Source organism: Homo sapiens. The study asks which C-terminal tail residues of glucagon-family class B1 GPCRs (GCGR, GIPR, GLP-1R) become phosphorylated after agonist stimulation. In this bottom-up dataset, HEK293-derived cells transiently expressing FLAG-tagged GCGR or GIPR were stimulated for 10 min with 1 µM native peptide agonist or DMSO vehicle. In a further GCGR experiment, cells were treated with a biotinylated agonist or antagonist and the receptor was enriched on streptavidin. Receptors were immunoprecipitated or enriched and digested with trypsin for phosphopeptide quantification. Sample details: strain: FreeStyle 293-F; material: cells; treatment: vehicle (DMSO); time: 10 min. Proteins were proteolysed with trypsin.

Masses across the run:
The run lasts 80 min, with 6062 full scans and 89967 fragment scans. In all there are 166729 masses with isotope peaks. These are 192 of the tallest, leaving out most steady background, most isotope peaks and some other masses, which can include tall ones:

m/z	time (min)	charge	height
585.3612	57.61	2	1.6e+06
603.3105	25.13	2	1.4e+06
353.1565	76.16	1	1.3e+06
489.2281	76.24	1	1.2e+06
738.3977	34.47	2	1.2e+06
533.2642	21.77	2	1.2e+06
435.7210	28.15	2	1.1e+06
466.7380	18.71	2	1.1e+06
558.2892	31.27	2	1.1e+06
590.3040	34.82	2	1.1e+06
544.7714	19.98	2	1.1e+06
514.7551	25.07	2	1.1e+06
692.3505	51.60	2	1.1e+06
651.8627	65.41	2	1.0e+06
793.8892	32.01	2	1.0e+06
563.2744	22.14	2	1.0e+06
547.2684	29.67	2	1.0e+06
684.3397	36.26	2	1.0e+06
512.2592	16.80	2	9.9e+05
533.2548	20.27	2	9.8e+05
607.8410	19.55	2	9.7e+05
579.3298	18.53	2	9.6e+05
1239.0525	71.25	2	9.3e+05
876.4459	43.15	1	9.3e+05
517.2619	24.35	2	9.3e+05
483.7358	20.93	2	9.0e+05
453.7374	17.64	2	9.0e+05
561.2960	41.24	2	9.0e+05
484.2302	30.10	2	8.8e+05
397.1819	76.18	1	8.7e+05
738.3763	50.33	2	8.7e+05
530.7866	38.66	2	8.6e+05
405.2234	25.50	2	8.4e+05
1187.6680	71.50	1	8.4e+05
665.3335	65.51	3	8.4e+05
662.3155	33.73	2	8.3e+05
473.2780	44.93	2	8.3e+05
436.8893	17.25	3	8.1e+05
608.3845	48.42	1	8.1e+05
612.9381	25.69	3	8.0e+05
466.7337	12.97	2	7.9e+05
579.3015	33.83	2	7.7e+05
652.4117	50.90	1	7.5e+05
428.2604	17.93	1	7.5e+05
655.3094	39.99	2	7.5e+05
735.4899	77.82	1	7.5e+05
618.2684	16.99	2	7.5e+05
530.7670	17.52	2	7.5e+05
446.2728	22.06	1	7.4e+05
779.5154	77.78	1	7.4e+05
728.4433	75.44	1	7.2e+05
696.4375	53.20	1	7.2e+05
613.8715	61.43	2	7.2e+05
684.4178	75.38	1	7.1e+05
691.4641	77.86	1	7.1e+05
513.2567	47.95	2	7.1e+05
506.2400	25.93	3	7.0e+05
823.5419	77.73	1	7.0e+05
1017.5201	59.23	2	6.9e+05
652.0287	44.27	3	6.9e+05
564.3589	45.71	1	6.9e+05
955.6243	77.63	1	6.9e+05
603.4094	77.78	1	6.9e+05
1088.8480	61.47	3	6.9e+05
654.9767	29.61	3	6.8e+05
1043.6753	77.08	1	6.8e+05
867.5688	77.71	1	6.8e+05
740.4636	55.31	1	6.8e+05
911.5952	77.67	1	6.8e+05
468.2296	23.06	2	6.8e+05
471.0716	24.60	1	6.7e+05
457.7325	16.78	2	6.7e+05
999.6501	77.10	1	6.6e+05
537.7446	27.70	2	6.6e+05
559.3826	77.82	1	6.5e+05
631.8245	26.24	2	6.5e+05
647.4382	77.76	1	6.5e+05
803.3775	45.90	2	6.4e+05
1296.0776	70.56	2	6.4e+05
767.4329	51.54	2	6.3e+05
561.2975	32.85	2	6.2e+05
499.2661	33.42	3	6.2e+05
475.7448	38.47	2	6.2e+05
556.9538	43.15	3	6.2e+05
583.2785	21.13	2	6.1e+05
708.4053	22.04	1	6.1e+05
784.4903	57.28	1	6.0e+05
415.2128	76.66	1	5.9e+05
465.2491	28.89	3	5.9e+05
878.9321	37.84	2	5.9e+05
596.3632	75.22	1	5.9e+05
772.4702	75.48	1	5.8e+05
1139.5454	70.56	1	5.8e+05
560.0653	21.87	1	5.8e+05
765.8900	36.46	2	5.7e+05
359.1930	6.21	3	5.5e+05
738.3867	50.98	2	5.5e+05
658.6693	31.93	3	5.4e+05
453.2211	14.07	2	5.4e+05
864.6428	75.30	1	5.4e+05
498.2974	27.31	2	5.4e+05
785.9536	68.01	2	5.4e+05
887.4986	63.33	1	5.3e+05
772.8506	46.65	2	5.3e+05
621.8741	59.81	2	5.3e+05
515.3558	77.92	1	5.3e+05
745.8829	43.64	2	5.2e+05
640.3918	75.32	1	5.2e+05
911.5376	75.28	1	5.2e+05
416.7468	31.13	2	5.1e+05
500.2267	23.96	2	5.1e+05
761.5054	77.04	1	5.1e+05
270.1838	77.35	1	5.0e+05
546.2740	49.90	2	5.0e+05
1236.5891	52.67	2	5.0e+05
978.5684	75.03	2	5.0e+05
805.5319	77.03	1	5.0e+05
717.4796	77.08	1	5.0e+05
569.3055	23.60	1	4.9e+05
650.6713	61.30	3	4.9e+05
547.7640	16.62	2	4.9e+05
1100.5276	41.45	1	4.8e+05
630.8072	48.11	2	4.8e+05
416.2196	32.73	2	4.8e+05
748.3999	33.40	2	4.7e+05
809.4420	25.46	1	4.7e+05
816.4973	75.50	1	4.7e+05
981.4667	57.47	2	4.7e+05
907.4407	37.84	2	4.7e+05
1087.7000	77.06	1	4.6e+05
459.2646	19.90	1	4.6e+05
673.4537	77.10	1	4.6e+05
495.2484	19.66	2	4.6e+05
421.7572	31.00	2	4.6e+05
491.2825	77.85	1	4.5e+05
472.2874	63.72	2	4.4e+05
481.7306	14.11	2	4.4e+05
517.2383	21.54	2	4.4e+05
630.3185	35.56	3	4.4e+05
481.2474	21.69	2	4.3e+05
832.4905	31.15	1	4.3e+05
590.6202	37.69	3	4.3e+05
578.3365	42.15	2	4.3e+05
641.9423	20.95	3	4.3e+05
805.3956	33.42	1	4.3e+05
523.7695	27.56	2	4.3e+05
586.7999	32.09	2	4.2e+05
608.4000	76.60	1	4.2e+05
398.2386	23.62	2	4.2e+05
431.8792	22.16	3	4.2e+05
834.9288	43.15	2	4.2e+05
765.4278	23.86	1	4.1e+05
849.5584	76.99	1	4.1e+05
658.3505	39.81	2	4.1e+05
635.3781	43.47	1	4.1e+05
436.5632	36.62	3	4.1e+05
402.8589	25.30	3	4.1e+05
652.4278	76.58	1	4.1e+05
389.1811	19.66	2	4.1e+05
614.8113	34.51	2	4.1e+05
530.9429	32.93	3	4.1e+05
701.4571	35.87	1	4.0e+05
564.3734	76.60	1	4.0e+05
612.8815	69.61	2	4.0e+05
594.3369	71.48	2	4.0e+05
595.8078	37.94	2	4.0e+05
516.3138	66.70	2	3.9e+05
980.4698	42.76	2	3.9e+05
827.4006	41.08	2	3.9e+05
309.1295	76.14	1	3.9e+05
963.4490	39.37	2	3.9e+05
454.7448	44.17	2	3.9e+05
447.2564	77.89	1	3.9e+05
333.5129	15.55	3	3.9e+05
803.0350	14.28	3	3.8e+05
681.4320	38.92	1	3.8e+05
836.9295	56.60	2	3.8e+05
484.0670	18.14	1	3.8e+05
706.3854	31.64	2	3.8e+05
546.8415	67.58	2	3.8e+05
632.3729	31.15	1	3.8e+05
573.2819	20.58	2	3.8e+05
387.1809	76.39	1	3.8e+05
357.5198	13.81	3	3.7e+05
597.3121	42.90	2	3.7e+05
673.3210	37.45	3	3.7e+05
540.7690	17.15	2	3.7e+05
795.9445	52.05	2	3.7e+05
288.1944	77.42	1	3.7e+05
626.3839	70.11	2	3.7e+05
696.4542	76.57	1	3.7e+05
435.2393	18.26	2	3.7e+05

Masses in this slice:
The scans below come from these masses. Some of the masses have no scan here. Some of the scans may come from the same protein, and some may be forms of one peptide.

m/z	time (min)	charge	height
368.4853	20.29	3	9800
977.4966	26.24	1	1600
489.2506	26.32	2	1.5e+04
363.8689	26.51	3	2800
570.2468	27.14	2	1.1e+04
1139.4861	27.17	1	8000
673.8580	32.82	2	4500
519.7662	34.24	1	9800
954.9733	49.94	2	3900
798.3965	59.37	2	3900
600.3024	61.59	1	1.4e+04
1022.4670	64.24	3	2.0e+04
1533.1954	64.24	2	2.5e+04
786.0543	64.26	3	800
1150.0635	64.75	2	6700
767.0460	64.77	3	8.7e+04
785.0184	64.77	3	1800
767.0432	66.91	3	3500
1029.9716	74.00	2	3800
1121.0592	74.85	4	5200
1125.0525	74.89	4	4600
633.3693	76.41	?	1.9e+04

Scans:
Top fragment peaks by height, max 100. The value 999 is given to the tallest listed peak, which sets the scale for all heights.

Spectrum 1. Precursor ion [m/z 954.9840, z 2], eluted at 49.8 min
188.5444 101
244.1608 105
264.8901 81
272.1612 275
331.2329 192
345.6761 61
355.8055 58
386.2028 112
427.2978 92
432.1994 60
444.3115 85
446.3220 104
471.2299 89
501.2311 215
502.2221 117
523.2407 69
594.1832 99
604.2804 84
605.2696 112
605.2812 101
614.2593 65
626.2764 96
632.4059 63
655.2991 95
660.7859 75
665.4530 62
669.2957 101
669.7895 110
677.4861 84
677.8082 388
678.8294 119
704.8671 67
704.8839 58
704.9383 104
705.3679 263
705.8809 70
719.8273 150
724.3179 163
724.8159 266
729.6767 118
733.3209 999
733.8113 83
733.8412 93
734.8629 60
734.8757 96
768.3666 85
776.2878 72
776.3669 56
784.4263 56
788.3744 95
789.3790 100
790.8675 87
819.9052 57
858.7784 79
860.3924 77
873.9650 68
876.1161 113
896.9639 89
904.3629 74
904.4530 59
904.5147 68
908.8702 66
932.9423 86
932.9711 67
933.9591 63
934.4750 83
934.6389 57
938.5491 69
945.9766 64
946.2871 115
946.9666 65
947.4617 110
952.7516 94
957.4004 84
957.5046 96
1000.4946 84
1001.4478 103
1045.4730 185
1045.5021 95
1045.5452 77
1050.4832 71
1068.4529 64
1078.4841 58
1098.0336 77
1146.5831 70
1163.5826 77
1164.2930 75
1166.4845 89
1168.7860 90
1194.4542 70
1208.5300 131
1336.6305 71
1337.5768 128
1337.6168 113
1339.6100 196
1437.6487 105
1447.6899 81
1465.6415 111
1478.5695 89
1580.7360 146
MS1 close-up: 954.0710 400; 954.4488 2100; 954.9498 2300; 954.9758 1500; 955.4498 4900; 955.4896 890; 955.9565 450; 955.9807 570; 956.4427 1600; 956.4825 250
Candidates, best first:
1) (cam)-TLNDMRQEYEQLIAK | 0.55
2) another sequence or form | 0.45
Protein: Keratin, type I cytoskeletal 9 (KRT9, P35527) (or a close relative), a common contaminant, if the peptide is right
Ions assigned: 244.1608 a_2; 272.1612 b_2; 331.2329 y_3; 386.2028 b_3; 427.2978 y_4-NH3; 444.3115 y_4; 501.2311 b_4; 523.2407 b_8++; 614.2593 b_5-H2O; 660.7859 b_10-NH3++; 669.2957 b_10++; 704.8671 y_11++; 724.3179 b_11-H2O++; 724.8159 b_11-NH3++; 733.3209 b_11++; 788.3744 b_6; 945.9766 p-H2O++; 1045.4730 b_8; 1208.5300 b_9; 1337.5768 b_10; 1437.6487 a_11; 1465.6415 b_11

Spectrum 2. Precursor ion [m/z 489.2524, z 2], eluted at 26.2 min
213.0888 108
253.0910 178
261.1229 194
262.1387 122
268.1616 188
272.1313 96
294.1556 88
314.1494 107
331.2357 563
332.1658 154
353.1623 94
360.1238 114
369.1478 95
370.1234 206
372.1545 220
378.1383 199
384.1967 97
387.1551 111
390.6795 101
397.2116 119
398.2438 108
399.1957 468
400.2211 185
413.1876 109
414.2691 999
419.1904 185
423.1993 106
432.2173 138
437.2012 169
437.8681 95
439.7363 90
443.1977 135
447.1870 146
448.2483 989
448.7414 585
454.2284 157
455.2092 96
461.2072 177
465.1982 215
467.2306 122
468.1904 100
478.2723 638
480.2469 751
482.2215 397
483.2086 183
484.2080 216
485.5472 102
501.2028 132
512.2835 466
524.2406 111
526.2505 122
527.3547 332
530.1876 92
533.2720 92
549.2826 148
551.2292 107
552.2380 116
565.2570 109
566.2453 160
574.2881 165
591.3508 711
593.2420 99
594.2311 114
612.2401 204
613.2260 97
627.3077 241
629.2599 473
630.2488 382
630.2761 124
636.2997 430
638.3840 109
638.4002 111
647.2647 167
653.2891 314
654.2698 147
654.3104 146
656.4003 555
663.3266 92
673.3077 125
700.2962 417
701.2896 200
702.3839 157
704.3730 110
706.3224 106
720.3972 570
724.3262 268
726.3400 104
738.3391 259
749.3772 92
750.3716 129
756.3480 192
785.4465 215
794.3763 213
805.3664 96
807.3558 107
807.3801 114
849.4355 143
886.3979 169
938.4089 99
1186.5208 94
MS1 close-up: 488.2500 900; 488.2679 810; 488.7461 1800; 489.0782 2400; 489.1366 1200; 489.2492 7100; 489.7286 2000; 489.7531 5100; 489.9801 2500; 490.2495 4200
Candidates, best first:
1) QEELM(ox)ALK | 0.99
Protein: Keratin, type I cytoskeletal 9 (KRT9, P35527) (or a close relative), a common contaminant
Ions assigned: 331.2357 y_3; 332.1658 int LM(ox)A; 369.1478 b_3-H2O; 370.1234 b_3-NH3; 387.1551 b_3; 414.2691 y_4-CH4SO; 461.2072 int ELM(ox)A; 478.2723 y_4; 480.2469 p-H2O++; 482.2215 b_4-H2O; 483.2086 b_4-NH3; 527.3547 y_5-CH4SO; 591.3508 y_5; 629.2599 b_5-H2O; 630.2488 b_5-NH3; 647.2647 b_5; 654.3104 b_6-CH4SO; 656.4003 y_6-CH4SO; 700.2962 b_6-H2O; 701.2896 b_6-NH3; 702.3839 y_6-H2O; 720.3972 y_6; 785.4465 y_7-CH4SO; 849.4355 y_7

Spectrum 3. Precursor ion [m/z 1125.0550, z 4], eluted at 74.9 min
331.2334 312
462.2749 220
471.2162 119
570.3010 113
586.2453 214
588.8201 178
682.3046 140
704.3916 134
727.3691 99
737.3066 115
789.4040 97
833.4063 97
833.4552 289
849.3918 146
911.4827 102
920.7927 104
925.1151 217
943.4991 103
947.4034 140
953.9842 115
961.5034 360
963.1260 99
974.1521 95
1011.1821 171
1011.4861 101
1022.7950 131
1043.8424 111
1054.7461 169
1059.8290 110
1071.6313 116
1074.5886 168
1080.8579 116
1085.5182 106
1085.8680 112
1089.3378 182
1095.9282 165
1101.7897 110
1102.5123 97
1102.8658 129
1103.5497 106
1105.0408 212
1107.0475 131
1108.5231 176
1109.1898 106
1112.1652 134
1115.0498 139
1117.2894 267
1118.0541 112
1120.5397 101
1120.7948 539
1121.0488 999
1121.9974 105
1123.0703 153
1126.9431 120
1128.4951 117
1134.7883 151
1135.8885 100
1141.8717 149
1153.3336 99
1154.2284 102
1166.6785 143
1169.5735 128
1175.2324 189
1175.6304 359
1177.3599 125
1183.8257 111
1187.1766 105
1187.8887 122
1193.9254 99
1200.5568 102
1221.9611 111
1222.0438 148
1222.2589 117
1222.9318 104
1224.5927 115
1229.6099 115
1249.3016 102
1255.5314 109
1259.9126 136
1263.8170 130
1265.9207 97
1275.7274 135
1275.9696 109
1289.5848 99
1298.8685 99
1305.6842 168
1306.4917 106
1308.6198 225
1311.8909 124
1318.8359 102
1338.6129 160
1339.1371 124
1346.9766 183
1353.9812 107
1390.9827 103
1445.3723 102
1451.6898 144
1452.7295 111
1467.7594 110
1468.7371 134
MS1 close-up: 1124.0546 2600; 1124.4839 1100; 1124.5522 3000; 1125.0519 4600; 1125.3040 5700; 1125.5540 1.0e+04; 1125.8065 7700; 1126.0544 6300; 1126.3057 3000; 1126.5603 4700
Candidates, best first:
1) QGVDADINGLRQVLDNLTMEKSDLEM(ox)QYETLQEELMALK | 0.45
2) QGVDADINGLRQVLDNLTM(ox)EKSDLEMQYETLQEELMALK | 0.40
The doubt is over which residue is modified.
Protein: Keratin, type I cytoskeletal 9 (KRT9, P35527) (or a close relative), a common contaminant
Ions assigned (best match): 331.2334 y_3; 462.2749 y_4; 471.2162 b_5; 570.3010 b_11++; 586.2453 b_6; 682.3046 b_7-NH3; 704.3916 y_6; 789.4040 b_15-NH3++; 833.4552 y_7; 911.4827 b_17++; 943.4991 y_8-H2O; 961.5034 y_8; 1074.5886 y_9; 1085.5182 y_18-NH3++; 1120.5397 p-H2O++++; 1120.7948 p-NH3++++; 1121.0488 p-NH3++++ iso1; 1141.8717 b_30+++; 1175.6304 y_10; 1222.2589 b_32+++; 1338.6129 y_22++; 1451.6898 b_26++; 1467.7594 y_12

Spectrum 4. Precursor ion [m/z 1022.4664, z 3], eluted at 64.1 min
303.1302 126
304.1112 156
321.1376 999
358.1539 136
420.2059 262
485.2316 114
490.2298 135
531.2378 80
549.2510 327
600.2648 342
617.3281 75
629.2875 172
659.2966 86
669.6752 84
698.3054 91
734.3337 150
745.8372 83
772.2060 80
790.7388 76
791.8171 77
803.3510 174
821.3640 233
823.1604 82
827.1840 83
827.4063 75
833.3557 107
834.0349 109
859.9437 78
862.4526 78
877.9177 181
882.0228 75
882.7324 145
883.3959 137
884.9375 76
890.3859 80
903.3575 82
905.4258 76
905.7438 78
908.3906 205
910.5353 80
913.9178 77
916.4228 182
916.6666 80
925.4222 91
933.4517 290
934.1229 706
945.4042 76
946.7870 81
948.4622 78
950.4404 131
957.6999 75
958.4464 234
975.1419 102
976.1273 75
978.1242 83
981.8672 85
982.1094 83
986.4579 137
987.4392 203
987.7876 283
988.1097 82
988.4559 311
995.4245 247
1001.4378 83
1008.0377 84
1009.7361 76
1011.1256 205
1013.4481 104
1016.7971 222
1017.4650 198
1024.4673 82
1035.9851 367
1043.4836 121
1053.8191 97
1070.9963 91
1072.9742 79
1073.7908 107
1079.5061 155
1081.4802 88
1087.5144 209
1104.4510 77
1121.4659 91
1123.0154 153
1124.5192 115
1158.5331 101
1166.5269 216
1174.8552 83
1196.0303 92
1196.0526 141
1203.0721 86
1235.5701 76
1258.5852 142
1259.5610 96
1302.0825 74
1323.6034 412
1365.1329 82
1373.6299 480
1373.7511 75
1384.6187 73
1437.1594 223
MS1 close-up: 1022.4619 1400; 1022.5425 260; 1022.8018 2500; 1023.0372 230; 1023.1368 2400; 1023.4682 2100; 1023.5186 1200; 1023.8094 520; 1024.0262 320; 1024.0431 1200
Candidates, best first:
1) DIENQYETQITQIEHEVSSSGQEVQSS | 0.99
Protein: Keratin, type I cytoskeletal 9 (KRT9, P35527) (or a close relative), a common contaminant
Ions assigned: 303.1302 y_3-H2O; 304.1112 y_3-NH3; 321.1376 y_3; 358.1539 b_3; 420.2059 y_4; 531.2378 y_5-H2O; 549.2510 y_5; 600.2648 b_5; 659.2966 y_6-H2O; 734.3337 y_7; 803.3510 y_8-H2O; 821.3640 y_8; 890.3859 y_9-H2O; 908.3906 y_9; 916.4228 y_17++; 986.4579 b_16++; 995.4245 y_10; 1016.7971 p-NH3+++; 1035.9851 b_17++; 1070.9963 b_18-NH3++; 1079.5061 b_18++; 1087.5144 y_20++; 1104.4510 b_9-NH3; 1121.4659 b_9; 1123.0154 b_19++; 1166.5269 b_20++; 1323.6034 b_23++; 1437.1594 b_25++

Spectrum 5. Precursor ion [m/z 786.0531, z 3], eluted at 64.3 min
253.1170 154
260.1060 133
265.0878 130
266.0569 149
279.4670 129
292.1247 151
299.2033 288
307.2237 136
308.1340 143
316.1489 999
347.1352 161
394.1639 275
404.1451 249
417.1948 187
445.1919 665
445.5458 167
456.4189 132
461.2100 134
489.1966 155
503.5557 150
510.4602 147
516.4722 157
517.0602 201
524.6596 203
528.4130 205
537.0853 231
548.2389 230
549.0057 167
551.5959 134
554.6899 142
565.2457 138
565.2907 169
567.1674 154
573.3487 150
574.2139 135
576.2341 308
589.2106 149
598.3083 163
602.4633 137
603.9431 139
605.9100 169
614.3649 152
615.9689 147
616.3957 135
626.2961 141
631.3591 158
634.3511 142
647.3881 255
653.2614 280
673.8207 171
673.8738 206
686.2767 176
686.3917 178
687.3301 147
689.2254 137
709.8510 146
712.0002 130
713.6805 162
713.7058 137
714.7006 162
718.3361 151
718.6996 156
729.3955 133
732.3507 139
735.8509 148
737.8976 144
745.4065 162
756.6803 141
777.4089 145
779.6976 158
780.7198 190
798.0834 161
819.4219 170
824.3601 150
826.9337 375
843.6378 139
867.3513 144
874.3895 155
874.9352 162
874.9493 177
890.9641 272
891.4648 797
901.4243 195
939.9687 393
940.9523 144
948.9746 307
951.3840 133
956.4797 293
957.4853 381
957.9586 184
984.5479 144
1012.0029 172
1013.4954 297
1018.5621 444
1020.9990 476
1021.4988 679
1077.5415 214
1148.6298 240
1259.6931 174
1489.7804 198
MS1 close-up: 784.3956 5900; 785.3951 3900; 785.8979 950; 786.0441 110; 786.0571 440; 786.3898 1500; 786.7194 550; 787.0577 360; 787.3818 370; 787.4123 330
Candidates, best first:
1) SDLEMQYETLQEELM(cam)ALKK | 0.60
2) SDLEMQYETLQEELMALK(cam)K | 0.10
3) another sequence or form | 0.30
The doubt is over which residue is modified.
Protein: Keratin, type I cytoskeletal 9 (KRT9, P35527) (or a close relative), a common contaminant, if the peptide is right
Ions assigned (best match): 316.1489 b_3; 417.1948 a_4; 445.1919 b_4; 489.1966 int DLEM; 548.2389 a_5; 565.2907 y_9-NH3++; 576.2341 b_5; 647.3881 y_5; 686.2767 b_6-H2O; 718.6996 y_17+++; 745.4065 y_12++; 826.9337 y_13++; 867.3513 b_7; 890.9641 y_14++; 956.4797 y_15++; 1012.0029 y_16-H2O++; 1018.5621 y_8; 1020.9990 y_16++; 1021.4988 y_16++ iso1; 1077.5415 y_17++; 1259.6931 y_10; 1489.7804 y_12

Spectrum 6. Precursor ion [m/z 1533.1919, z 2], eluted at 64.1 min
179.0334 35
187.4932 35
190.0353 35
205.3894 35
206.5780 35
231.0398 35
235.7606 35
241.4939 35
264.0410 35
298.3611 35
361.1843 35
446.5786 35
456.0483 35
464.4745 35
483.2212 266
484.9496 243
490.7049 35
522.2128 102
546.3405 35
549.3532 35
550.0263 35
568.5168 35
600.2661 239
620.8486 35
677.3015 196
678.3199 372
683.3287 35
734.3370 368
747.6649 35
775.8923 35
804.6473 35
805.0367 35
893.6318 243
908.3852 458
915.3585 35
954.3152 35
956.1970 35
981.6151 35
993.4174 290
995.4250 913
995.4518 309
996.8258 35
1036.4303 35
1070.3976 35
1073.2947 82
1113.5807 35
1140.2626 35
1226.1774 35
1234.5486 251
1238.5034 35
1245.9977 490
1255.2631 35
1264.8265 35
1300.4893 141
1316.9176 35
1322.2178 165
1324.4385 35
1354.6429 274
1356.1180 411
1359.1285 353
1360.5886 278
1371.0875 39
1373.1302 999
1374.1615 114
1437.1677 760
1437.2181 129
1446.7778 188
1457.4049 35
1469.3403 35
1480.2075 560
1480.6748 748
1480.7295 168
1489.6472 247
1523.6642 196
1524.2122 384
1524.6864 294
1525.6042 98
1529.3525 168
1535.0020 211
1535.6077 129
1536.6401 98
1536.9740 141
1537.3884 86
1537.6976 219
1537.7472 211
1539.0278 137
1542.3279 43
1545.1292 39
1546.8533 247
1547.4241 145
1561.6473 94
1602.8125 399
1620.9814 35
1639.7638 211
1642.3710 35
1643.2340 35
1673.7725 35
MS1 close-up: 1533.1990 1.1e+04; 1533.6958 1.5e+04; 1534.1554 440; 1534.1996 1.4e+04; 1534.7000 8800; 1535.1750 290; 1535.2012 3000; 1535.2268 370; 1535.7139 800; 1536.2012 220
Same neutral mass as scan 4, in a different charge state and at about the same time. The peaks in common include scan 4's b_5, b_25++, y_7, y_9 and y_10.
Candidates, best first:
1) DIENQYETQITQIEHEVSSSGQEVQSS | 0.99
Protein: Keratin, type I cytoskeletal 9 (KRT9, P35527) (or a close relative), a common contaminant
Ions assigned: 600.2661 b_5; 677.3015 y_6; 734.3370 y_7; 908.3852 y_9; 993.4174 b_8; 995.4250 y_10; 1234.5486 b_10; 1354.6429 y_24++; 1360.5886 y_13; 1373.1302 b_24++; 1437.1677 b_25++; 1480.6748 b_26++; 1489.6472 y_14; 1524.2122 p-H2O++; 1524.6864 p-NH3++

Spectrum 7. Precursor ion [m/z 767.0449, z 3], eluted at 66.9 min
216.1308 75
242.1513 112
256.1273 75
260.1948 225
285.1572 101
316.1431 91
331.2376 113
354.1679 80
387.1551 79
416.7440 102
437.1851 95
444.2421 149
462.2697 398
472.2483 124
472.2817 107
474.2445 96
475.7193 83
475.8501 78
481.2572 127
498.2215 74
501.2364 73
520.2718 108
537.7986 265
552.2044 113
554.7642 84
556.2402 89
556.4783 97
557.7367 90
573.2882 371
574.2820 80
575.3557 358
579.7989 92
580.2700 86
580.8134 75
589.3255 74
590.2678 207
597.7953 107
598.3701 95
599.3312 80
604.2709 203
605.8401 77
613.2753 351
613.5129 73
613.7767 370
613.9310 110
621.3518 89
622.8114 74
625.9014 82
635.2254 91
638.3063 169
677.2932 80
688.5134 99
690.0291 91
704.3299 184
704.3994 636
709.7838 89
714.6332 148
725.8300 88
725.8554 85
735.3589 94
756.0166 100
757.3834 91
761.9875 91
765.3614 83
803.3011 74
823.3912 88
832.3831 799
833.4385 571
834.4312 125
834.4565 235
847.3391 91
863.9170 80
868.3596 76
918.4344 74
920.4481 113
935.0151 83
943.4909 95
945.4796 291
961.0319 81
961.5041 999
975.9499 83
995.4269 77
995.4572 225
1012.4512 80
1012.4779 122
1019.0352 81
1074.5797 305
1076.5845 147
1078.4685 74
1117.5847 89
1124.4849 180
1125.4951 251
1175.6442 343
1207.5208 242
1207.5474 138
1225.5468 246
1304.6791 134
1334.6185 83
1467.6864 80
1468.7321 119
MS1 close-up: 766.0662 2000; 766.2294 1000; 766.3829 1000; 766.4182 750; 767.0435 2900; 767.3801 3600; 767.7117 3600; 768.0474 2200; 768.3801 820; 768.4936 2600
Candidates, best first:
1) KSDLEMQYETLQEELMALK | 0.99
Protein: Keratin, type I cytoskeletal 9 (KRT9, P35527) (or a close relative), a common contaminant
Ions assigned: 216.1308 b_2; 242.1513 int LQ; 260.1948 y_2; 331.2376 y_3; 444.2421 b_4; 462.2697 y_4; 472.2483 y_8-H2O++; 481.2572 y_8++; 498.2215 b_8++; 537.7986 y_9++; 573.2882 b_5; 575.3557 y_5; 579.7989 y_10-NH3++; 604.2709 b_10-H2O++; 613.2753 b_10++; 613.7767 b_10++ iso1; 704.3299 b_6; 704.3994 y_6; 725.8554 y_12-NH3++; 832.3831 b_7; 833.4385 y_7; 863.9170 y_14++; 943.4909 y_8-H2O; 961.5041 y_8; 975.9499 b_16-H2O++; 995.4572 b_8; 1074.5797 y_9; 1124.4849 b_9; 1125.4951 b_9 iso1; 1175.6442 y_10; 1207.5208 b_10-H2O; 1225.5468 b_10; 1304.6791 y_11

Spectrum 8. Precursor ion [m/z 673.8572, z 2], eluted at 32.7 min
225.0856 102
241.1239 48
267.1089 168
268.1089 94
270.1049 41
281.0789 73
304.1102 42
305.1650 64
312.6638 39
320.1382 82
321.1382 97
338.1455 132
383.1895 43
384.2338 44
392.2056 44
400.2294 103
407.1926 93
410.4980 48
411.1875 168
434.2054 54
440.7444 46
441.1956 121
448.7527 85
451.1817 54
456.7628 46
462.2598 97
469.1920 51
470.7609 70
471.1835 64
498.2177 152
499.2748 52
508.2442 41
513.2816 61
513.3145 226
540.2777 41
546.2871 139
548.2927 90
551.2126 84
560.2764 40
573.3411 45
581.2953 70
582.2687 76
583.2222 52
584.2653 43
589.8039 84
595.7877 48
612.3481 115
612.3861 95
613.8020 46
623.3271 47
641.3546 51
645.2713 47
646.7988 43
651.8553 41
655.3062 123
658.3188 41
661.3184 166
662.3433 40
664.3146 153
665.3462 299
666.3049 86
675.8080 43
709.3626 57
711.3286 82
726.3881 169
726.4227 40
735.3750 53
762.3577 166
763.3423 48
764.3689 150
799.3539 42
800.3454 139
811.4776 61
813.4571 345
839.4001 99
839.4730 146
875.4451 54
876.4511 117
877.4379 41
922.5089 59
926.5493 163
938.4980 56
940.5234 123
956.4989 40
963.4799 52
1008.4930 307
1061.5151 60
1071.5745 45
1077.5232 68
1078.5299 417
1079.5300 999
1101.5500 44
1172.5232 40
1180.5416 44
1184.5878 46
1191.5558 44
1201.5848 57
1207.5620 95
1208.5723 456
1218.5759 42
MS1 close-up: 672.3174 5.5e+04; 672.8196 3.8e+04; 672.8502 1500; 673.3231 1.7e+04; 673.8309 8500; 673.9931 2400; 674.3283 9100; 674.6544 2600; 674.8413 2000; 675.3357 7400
Candidates, best first:
1) RQVLDNLTMEK | 0.70
2) another sequence or form | 0.30
Protein: Keratin, type I cytoskeletal 9 (KRT9, P35527) (or a close relative), a common contaminant, if the peptide is right
Ions assigned: 384.2338 b_3; 407.1926 y_3; 462.2598 b_8-NH3++; 470.7609 b_8++; 508.2442 y_4; 612.3481 b_5; 665.3462 p-NH3++; 709.3626 b_6-NH3; 726.3881 b_6; 735.3750 y_6; 811.4776 a_7; 839.4730 b_7; 922.5089 b_8-H2O; 940.5234 b_8; 963.4799 y_8; 1071.5745 b_9

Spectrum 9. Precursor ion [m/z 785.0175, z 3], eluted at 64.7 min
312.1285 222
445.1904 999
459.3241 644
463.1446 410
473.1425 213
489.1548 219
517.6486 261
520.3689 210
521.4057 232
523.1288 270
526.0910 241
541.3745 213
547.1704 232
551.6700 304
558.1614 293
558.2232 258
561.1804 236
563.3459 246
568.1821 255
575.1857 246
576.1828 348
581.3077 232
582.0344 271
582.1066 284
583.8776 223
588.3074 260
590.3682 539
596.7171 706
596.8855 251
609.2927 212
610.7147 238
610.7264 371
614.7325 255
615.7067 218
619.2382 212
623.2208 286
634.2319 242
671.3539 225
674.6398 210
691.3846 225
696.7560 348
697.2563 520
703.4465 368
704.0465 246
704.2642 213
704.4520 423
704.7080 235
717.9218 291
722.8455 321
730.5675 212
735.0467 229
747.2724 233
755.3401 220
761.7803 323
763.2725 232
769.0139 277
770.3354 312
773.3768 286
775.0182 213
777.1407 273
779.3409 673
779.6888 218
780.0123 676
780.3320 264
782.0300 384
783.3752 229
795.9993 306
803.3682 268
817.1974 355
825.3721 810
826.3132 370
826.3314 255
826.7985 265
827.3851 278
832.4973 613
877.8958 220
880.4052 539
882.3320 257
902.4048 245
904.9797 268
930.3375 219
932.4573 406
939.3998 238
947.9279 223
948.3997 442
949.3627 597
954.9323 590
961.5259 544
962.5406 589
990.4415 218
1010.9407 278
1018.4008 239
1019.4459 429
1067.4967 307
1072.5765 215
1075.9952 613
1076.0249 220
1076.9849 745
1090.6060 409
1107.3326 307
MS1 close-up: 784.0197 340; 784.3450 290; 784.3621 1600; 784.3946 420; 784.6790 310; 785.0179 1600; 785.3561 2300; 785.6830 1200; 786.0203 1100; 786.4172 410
Candidates, best first:
1) SDLEM(ox)QYETLQEELMALKK plus a calcium ion in place of two protons (+37.947 Da), site not determined | 0.40
2) another sequence or form | 0.60
Protein: Keratin, type I cytoskeletal 9 (KRT9, P35527) (or a close relative), a common contaminant, if the peptide is right
Ions assigned: 445.1904 b_4; 459.3241 y_4; 590.3682 y_5; 703.4465 y_6; 779.3409 p-NH3+++; 832.4973 y_7; 954.9323 y_15++; 961.5259 y_8; 1010.9407 y_16-NH3++; 1019.4459 y_16++; 1067.4967 y_17-NH3++; 1072.5765 y_9-NH3; 1075.9952 y_17++

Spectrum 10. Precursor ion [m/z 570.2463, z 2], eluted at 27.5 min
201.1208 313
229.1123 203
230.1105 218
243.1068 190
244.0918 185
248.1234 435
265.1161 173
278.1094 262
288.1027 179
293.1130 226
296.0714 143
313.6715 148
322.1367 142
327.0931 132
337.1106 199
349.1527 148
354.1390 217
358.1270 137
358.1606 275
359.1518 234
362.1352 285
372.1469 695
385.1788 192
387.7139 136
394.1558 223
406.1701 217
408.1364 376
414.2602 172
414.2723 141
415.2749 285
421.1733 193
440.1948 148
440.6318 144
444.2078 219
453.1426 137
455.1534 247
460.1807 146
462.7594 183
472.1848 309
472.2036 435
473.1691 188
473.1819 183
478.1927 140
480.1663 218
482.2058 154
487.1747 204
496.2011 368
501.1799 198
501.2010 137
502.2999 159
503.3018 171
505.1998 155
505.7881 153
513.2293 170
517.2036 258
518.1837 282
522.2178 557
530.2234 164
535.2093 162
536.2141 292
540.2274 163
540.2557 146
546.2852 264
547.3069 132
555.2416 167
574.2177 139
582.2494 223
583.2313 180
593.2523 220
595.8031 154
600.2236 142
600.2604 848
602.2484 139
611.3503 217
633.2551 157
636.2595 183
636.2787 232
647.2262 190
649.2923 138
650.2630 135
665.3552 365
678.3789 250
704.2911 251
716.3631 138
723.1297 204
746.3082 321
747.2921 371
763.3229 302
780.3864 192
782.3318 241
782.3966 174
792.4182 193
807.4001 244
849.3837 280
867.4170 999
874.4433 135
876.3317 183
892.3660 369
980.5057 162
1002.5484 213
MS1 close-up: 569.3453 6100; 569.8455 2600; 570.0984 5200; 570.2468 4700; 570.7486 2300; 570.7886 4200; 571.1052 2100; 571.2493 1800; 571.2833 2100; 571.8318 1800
Candidates, best first:
1) DIENQYETQ | 0.95
Protein: Keratin, type I cytoskeletal 9 (KRT9, P35527) (or a close relative), a common contaminant
Ions assigned: 201.1208 a_2; 230.1105 y_2-H2O; 248.1234 y_2; 358.1606 b_3; 359.1518 y_3-H2O; 406.1701 int NQY; 421.1733 int QYE; 444.2078 a_4; 472.2036 b_4; 522.2178 y_4-H2O; 535.2093 int ENQY; 540.2274 y_4; 582.2494 b_5-H2O; 583.2313 b_5-NH3; 600.2604 b_5; 763.3229 b_6; 782.3318 y_6; 892.3660 b_7

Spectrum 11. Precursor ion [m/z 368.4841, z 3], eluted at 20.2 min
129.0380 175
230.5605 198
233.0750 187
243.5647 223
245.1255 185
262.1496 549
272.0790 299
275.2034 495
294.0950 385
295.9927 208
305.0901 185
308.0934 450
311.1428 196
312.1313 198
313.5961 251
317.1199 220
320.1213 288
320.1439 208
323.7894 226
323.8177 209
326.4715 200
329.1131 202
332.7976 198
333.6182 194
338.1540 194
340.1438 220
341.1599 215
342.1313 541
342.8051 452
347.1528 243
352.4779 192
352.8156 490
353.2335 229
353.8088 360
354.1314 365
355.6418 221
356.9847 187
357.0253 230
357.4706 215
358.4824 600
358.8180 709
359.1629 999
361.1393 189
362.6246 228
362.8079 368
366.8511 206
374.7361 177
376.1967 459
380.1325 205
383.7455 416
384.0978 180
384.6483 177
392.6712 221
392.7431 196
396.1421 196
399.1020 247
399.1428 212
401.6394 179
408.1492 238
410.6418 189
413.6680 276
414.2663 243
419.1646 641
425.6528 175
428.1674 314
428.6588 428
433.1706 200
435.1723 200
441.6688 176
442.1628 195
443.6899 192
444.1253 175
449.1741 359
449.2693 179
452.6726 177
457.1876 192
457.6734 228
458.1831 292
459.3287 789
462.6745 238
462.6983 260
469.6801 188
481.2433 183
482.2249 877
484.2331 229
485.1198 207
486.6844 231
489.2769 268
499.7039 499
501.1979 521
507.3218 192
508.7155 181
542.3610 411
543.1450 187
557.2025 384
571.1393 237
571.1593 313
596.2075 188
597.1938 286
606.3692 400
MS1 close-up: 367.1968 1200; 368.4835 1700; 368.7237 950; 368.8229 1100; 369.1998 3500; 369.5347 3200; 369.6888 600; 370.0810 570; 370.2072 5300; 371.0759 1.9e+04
Candidates, best first:
1) STMQELNSR and a calcium ion in place of two protons (+37.947 Da), position not fixed by the fragments | 0.90
Protein: Keratin, type I cytoskeletal 9 (KRT9, P35527) (or a close relative), a common contaminant
Ions assigned: 245.1255 y_2-NH3; 262.1496 y_2; 320.1213 b_3; 359.1629 y_3-NH3; 362.8079 p-NH3+++; 376.1967 y_3; 392.6712 y_6++; 449.1741 y_7-H2O++; 458.1831 y_7++; 489.2769 y_4; 499.7039 y_8-H2O++; 508.7155 y_8++

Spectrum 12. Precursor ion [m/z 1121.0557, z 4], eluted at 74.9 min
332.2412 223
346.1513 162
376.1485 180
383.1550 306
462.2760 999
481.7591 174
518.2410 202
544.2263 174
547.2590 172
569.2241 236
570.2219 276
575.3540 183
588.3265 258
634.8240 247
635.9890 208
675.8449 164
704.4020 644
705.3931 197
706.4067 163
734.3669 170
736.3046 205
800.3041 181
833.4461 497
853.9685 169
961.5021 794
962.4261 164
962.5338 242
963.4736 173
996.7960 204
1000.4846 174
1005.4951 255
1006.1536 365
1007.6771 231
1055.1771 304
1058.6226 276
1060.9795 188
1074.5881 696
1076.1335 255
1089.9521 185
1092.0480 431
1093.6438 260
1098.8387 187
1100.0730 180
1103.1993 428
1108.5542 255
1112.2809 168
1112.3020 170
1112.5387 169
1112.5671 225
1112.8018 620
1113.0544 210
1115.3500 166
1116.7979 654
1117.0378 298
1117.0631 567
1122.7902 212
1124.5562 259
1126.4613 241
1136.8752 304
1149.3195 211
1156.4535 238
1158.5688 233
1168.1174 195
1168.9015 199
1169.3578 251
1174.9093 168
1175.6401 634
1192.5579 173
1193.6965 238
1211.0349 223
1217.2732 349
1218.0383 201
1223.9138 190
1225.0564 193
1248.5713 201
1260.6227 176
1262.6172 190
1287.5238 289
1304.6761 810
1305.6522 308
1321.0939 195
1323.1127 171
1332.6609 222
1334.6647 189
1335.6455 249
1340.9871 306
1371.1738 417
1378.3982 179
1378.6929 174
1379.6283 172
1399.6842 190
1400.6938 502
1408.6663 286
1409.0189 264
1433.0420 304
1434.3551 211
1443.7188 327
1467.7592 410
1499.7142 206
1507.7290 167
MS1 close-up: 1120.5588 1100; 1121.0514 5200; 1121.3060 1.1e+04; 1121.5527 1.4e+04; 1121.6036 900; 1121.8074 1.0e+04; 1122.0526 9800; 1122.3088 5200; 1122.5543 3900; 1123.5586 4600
Against scan 7, the neutral mass is about 2182.08 Da heavier. Recurring here: scan 7's y_4, y_5, y_6, y_7, y_8, y_9, y_10 and y_11.
Candidates, best first:
1) QGVDADINGLRQVLDNLTMEKSDLEMQYETLQEELMALK | 0.90
Protein: Keratin, type I cytoskeletal 9 (KRT9, P35527) (or a close relative), a common contaminant
Ions assigned: 383.1550 b_4-NH3; 462.2760 y_4; 569.2241 b_6-NH3; 575.3540 y_5; 588.3265 y_10++; 704.4020 y_6; 734.3669 y_12++; 833.4461 y_7; 961.5021 y_8; 1005.4951 b_27+++; 1074.5881 y_9; 1092.0480 b_20++; 1116.7979 p-NH3++++; 1175.6401 y_10; 1304.6761 y_11; 1399.6842 y_36+++; 1443.7188 b_26++; 1467.7592 y_12; 1507.7290 b_27++

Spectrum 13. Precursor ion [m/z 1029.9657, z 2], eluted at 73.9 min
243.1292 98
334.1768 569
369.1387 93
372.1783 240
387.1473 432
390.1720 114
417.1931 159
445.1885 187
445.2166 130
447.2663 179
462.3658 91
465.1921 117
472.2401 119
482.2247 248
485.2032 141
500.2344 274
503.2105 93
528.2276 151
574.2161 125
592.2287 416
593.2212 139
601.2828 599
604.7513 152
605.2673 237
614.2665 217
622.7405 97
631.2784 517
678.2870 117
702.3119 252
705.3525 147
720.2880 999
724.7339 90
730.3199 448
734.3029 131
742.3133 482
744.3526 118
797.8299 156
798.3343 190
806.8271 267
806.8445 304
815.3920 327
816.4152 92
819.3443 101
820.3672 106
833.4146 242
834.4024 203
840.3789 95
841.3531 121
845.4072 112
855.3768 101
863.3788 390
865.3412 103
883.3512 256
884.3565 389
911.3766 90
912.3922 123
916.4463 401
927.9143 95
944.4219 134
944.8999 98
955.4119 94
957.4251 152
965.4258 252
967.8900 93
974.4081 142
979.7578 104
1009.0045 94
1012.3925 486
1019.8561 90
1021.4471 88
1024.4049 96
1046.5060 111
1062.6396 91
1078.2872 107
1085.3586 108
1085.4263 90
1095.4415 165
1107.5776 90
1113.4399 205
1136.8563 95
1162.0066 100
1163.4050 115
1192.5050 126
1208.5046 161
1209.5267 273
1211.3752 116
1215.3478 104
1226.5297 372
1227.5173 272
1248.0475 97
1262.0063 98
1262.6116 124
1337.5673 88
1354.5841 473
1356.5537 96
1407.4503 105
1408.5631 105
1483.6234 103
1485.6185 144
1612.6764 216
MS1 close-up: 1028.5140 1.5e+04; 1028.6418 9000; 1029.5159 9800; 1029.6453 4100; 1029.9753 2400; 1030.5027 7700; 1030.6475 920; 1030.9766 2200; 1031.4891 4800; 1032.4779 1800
Candidates, best first:
1) SDLEM(ox)QYETLQEELMAL | 0.99
Protein: Keratin, type I cytoskeletal 9 (KRT9, P35527) (or a close relative), a common contaminant
Ions assigned: 334.1768 y_3; 372.1783 int EEL; 390.1720 int LEM(ox); 445.1885 b_4; 447.2663 y_4; 472.2401 int ETLQ; 500.2344 int LQEE; 528.2276 b_5-CH4SO; 574.2161 b_5-H2O; 592.2287 b_5; 705.3525 y_6; 720.2880 b_6; 815.3920 y_7-H2O; 833.4146 y_7; 865.3412 b_7-H2O; 883.3512 b_7; 1012.3925 b_8; 1021.4471 p-NH3++; 1095.4415 b_9-H2O; 1113.4399 b_9; 1208.5046 b_10-H2O; 1226.5297 b_10; 1337.5673 b_11-NH3; 1354.5841 b_11; 1483.6234 b_12; 1612.6764 b_13

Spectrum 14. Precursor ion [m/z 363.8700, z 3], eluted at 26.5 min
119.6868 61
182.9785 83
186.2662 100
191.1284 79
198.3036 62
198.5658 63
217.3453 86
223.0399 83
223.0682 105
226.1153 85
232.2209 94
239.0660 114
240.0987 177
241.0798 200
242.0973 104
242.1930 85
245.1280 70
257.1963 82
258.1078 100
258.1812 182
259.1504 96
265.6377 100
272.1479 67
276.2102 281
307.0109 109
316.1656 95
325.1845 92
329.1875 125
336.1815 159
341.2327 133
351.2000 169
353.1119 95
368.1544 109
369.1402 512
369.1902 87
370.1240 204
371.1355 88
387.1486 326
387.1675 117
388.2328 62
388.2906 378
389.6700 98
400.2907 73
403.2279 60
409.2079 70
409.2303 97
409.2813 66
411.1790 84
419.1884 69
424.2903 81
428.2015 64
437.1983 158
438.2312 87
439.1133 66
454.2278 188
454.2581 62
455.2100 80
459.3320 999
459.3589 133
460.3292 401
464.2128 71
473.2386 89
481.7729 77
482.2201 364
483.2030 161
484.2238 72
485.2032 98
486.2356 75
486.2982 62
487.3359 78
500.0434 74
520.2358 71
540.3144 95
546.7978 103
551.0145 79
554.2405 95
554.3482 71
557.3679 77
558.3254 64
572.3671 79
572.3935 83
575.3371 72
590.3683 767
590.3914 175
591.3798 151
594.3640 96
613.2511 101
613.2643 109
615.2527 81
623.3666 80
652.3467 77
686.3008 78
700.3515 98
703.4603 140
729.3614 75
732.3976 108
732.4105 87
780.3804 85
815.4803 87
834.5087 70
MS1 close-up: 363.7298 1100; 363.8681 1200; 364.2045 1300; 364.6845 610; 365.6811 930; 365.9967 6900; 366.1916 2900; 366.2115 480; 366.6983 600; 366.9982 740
Relative to scan 2, this peptide measures about 112.10 Da heavier. Shared peaks include that scan's b_3. Shifted by that mass: scan 2's y_4 to 590.3683 (y_5 here), y_5 to 703.4603 (y_6 here).
Candidates, best first:
1) QEELMALKK | 0.99
Protein: Keratin, type I cytoskeletal 9 (KRT9, P35527) (or a close relative), a common contaminant
Ions assigned: 240.0987 b_2-H2O; 241.0798 b_2-NH3; 257.1963 y_2-H2O; 258.1078 b_2; 258.1812 y_2-NH3; 316.1656 int LMA; 369.1402 b_3-H2O; 370.1240 b_3-NH3; 387.1486 b_3; 388.2906 y_3; 459.3320 y_4; 482.2201 b_4-H2O; 483.2030 b_4-NH3; 590.3683 y_5; 613.2643 b_5-H2O; 703.4603 y_6; 815.4803 y_7-NH3

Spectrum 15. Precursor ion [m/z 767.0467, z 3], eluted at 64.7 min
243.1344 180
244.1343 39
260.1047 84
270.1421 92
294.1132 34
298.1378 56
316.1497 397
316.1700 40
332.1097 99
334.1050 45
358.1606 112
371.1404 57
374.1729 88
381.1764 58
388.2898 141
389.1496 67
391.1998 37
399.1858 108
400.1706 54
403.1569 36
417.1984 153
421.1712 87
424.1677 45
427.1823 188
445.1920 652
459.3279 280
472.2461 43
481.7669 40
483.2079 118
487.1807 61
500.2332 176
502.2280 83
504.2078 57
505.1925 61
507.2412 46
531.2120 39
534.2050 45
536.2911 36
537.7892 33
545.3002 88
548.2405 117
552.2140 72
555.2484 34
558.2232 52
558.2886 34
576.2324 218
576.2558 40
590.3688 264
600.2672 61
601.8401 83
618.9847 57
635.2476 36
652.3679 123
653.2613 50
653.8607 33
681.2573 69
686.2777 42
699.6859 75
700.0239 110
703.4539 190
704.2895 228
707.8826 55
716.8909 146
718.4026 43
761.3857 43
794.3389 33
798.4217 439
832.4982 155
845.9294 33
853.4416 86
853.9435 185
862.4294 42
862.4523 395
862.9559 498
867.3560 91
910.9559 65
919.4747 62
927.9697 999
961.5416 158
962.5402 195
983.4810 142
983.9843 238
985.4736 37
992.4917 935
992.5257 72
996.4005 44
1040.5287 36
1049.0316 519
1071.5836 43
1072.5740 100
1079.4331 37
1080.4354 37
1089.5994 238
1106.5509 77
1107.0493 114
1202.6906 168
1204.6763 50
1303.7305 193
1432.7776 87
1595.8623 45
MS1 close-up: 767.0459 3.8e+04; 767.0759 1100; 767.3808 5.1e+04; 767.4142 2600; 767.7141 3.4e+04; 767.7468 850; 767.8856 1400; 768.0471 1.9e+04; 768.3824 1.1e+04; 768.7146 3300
Compared with scan 14, this peptide measures about 1209.53 Da heavier. Recurring here: that scan's y_3, y_4, y_5 and y_6.
Candidates, best first:
1) SDLEMQYETLQEELMALKK | 0.99
Protein: Keratin, type I cytoskeletal 9 (KRT9, P35527) (or a close relative), a common contaminant
Ions assigned: 243.1344 int LE; 260.1047 int MQ; 298.1378 b_3-H2O; 316.1497 b_3; 316.1700 int LMA; 358.1606 int DLE; 371.1404 int EMQ-H2O; 374.1729 int LEM; 388.2898 y_3; 389.1496 int EMQ; 417.1984 a_4; 421.1712 int QYE; 427.1823 b_4-H2O; 445.1920 b_4; 459.3279 y_4; 500.2332 int LQEE; 507.2412 int YETL; 536.2911 y_9-H2O++; 545.3002 y_9++; 548.2405 a_5; 552.2140 int EMQY; 558.2232 b_5-H2O; 576.2324 b_5; 590.3688 y_5; 601.8401 y_10++; 652.3679 y_11++; 686.2777 b_6-H2O; 703.4539 y_6; 704.2895 b_6; 707.8826 y_12-H2O++; 716.8909 y_12++; 798.4217 y_13++; 832.4982 y_7; 853.4416 y_14-H2O++; 853.9435 y_14-NH3++; 862.4523 y_14++; 862.9559 y_14++ iso1; 867.3560 b_7; 927.9697 y_15++; 961.5416 y_8; 983.4810 y_16-H2O++; 983.9843 y_16-NH3++; 992.4917 y_16++; 996.4005 b_8; 1040.5287 y_17-NH3++; 1049.0316 y_17++; 1071.5836 y_9-H2O; 1072.5740 y_9-NH3; 1079.4331 b_9-H2O; 1080.4354 b_9-H2O iso1; 1089.5994 y_9; 1106.5509 y_18++; 1107.0493 y_18++ iso1; 1202.6906 y_10; 1303.7305 y_11; 1432.7776 y_12

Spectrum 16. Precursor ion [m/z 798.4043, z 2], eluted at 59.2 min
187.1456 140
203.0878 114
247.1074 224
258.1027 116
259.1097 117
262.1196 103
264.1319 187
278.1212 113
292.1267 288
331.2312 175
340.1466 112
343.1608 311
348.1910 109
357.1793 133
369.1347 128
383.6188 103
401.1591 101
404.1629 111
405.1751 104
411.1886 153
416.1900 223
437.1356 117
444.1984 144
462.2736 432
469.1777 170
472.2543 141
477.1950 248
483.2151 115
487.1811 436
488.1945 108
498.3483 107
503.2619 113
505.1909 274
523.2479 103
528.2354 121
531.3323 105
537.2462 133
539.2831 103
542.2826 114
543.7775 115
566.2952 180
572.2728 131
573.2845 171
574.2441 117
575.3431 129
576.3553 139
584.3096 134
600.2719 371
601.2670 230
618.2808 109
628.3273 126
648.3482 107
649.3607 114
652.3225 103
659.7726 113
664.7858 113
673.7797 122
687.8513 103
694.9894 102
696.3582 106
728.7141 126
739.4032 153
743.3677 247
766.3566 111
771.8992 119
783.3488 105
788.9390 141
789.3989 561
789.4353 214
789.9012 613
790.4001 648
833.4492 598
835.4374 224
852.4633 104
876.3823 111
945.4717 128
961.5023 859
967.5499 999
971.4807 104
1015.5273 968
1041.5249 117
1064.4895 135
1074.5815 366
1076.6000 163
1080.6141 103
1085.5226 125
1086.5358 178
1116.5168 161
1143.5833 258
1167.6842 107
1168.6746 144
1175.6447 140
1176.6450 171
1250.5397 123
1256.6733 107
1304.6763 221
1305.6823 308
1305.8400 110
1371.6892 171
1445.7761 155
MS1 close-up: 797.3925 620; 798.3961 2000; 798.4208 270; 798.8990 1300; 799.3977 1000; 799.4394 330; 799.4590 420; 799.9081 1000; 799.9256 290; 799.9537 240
Against scan 7, the neutral mass is about 703.32 Da lighter. Recurring here: that scan's y_3, y_4, y_7, y_8, y_9, y_10 and y_11.
Candidates, best first:
1) QYETLQEELMALK | 0.99
Protein: Keratin, type I cytoskeletal 9 (KRT9, P35527) (or a close relative), a common contaminant
Ions assigned: 264.1319 a_2; 292.1267 b_2; 331.2312 y_3; 462.2736 y_4; 472.2543 y_8-H2O++; 505.1909 b_4-NH3; 618.2808 b_5-NH3; 789.3989 p-H2O++; 789.9012 p-NH3++; 790.4001 p-NH3++ iso1; 833.4492 y_7; 961.5023 y_8; 1074.5815 y_9; 1116.5168 b_9-H2O; 1175.6447 y_10; 1176.6450 y_10 iso1; 1304.6763 y_11; 1305.6823 y_11 iso1

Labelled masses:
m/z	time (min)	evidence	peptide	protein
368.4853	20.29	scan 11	STMQELNSR and a calcium ion in place of two protons (+37.947 Da), position not fixed by the fragments	KRT9 (or a close relative), a contaminant
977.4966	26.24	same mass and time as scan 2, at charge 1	QEELM(ox)ALK	KRT9 (or a close relative), a contaminant
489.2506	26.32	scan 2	QEELM(ox)ALK	KRT9 (or a close relative), a contaminant
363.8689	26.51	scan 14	QEELMALKK	KRT9 (or a close relative), a contaminant
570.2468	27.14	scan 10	DIENQYETQ	KRT9 (or a close relative), a contaminant
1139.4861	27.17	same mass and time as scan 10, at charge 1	DIENQYETQ	KRT9 (or a close relative), a contaminant
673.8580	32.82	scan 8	RQVLDNLTMEK (uncertain)	KRT9 (or a close relative), a contaminant, if the peptide is right
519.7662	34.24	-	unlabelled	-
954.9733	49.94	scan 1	(cam)-TLNDMRQEYEQLIAK (uncertain)	KRT9 (or a close relative), a contaminant, if the peptide is right
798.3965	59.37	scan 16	QYETLQEELMALK	KRT9 (or a close relative), a contaminant
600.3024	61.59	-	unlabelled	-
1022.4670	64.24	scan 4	DIENQYETQITQIEHEVSSSGQEVQSS	KRT9 (or a close relative), a contaminant
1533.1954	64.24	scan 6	DIENQYETQITQIEHEVSSSGQEVQSS	KRT9 (or a close relative), a contaminant
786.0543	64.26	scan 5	SDLEMQYETLQEELM(cam)ALKK (uncertain)	KRT9 (or a close relative), a contaminant, if the peptide is right
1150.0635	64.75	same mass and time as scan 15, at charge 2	SDLEMQYETLQEELMALKK	KRT9 (or a close relative), a contaminant
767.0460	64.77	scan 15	SDLEMQYETLQEELMALKK	KRT9 (or a close relative), a contaminant
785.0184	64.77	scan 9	SDLEM(ox)QYETLQEELMALKK with a calcium ion in place of two protons (+37.947 Da); the site is not settled (only a guess)	KRT9 (or a close relative), a contaminant, if the peptide is right
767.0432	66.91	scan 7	KSDLEMQYETLQEELMALK	KRT9 (or a close relative), a contaminant
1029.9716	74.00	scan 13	SDLEM(ox)QYETLQEELMAL	KRT9 (or a close relative), a contaminant
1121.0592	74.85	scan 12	QGVDADINGLRQVLDNLTMEKSDLEMQYETLQEELMALK	KRT9 (or a close relative), a contaminant
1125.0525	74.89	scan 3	QGVDADINGLRQVLDNLTMEKSDLEM(ox)QYETLQEELMALK (site uncertain)	KRT9 (or a close relative), a contaminant
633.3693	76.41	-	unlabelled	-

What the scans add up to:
- Scans 2, 3, 4, 6, 7, 10, 11, 12, 13, 14, 15 and 16: 10 peptides of Keratin, type I cytoskeletal 9 (KRT9, P35527), a common contaminant. These scans cover residues 155-163, 251-290 and 340-366 of its 623 residues. Scans 1, 5, 8 and 9 may belong here too.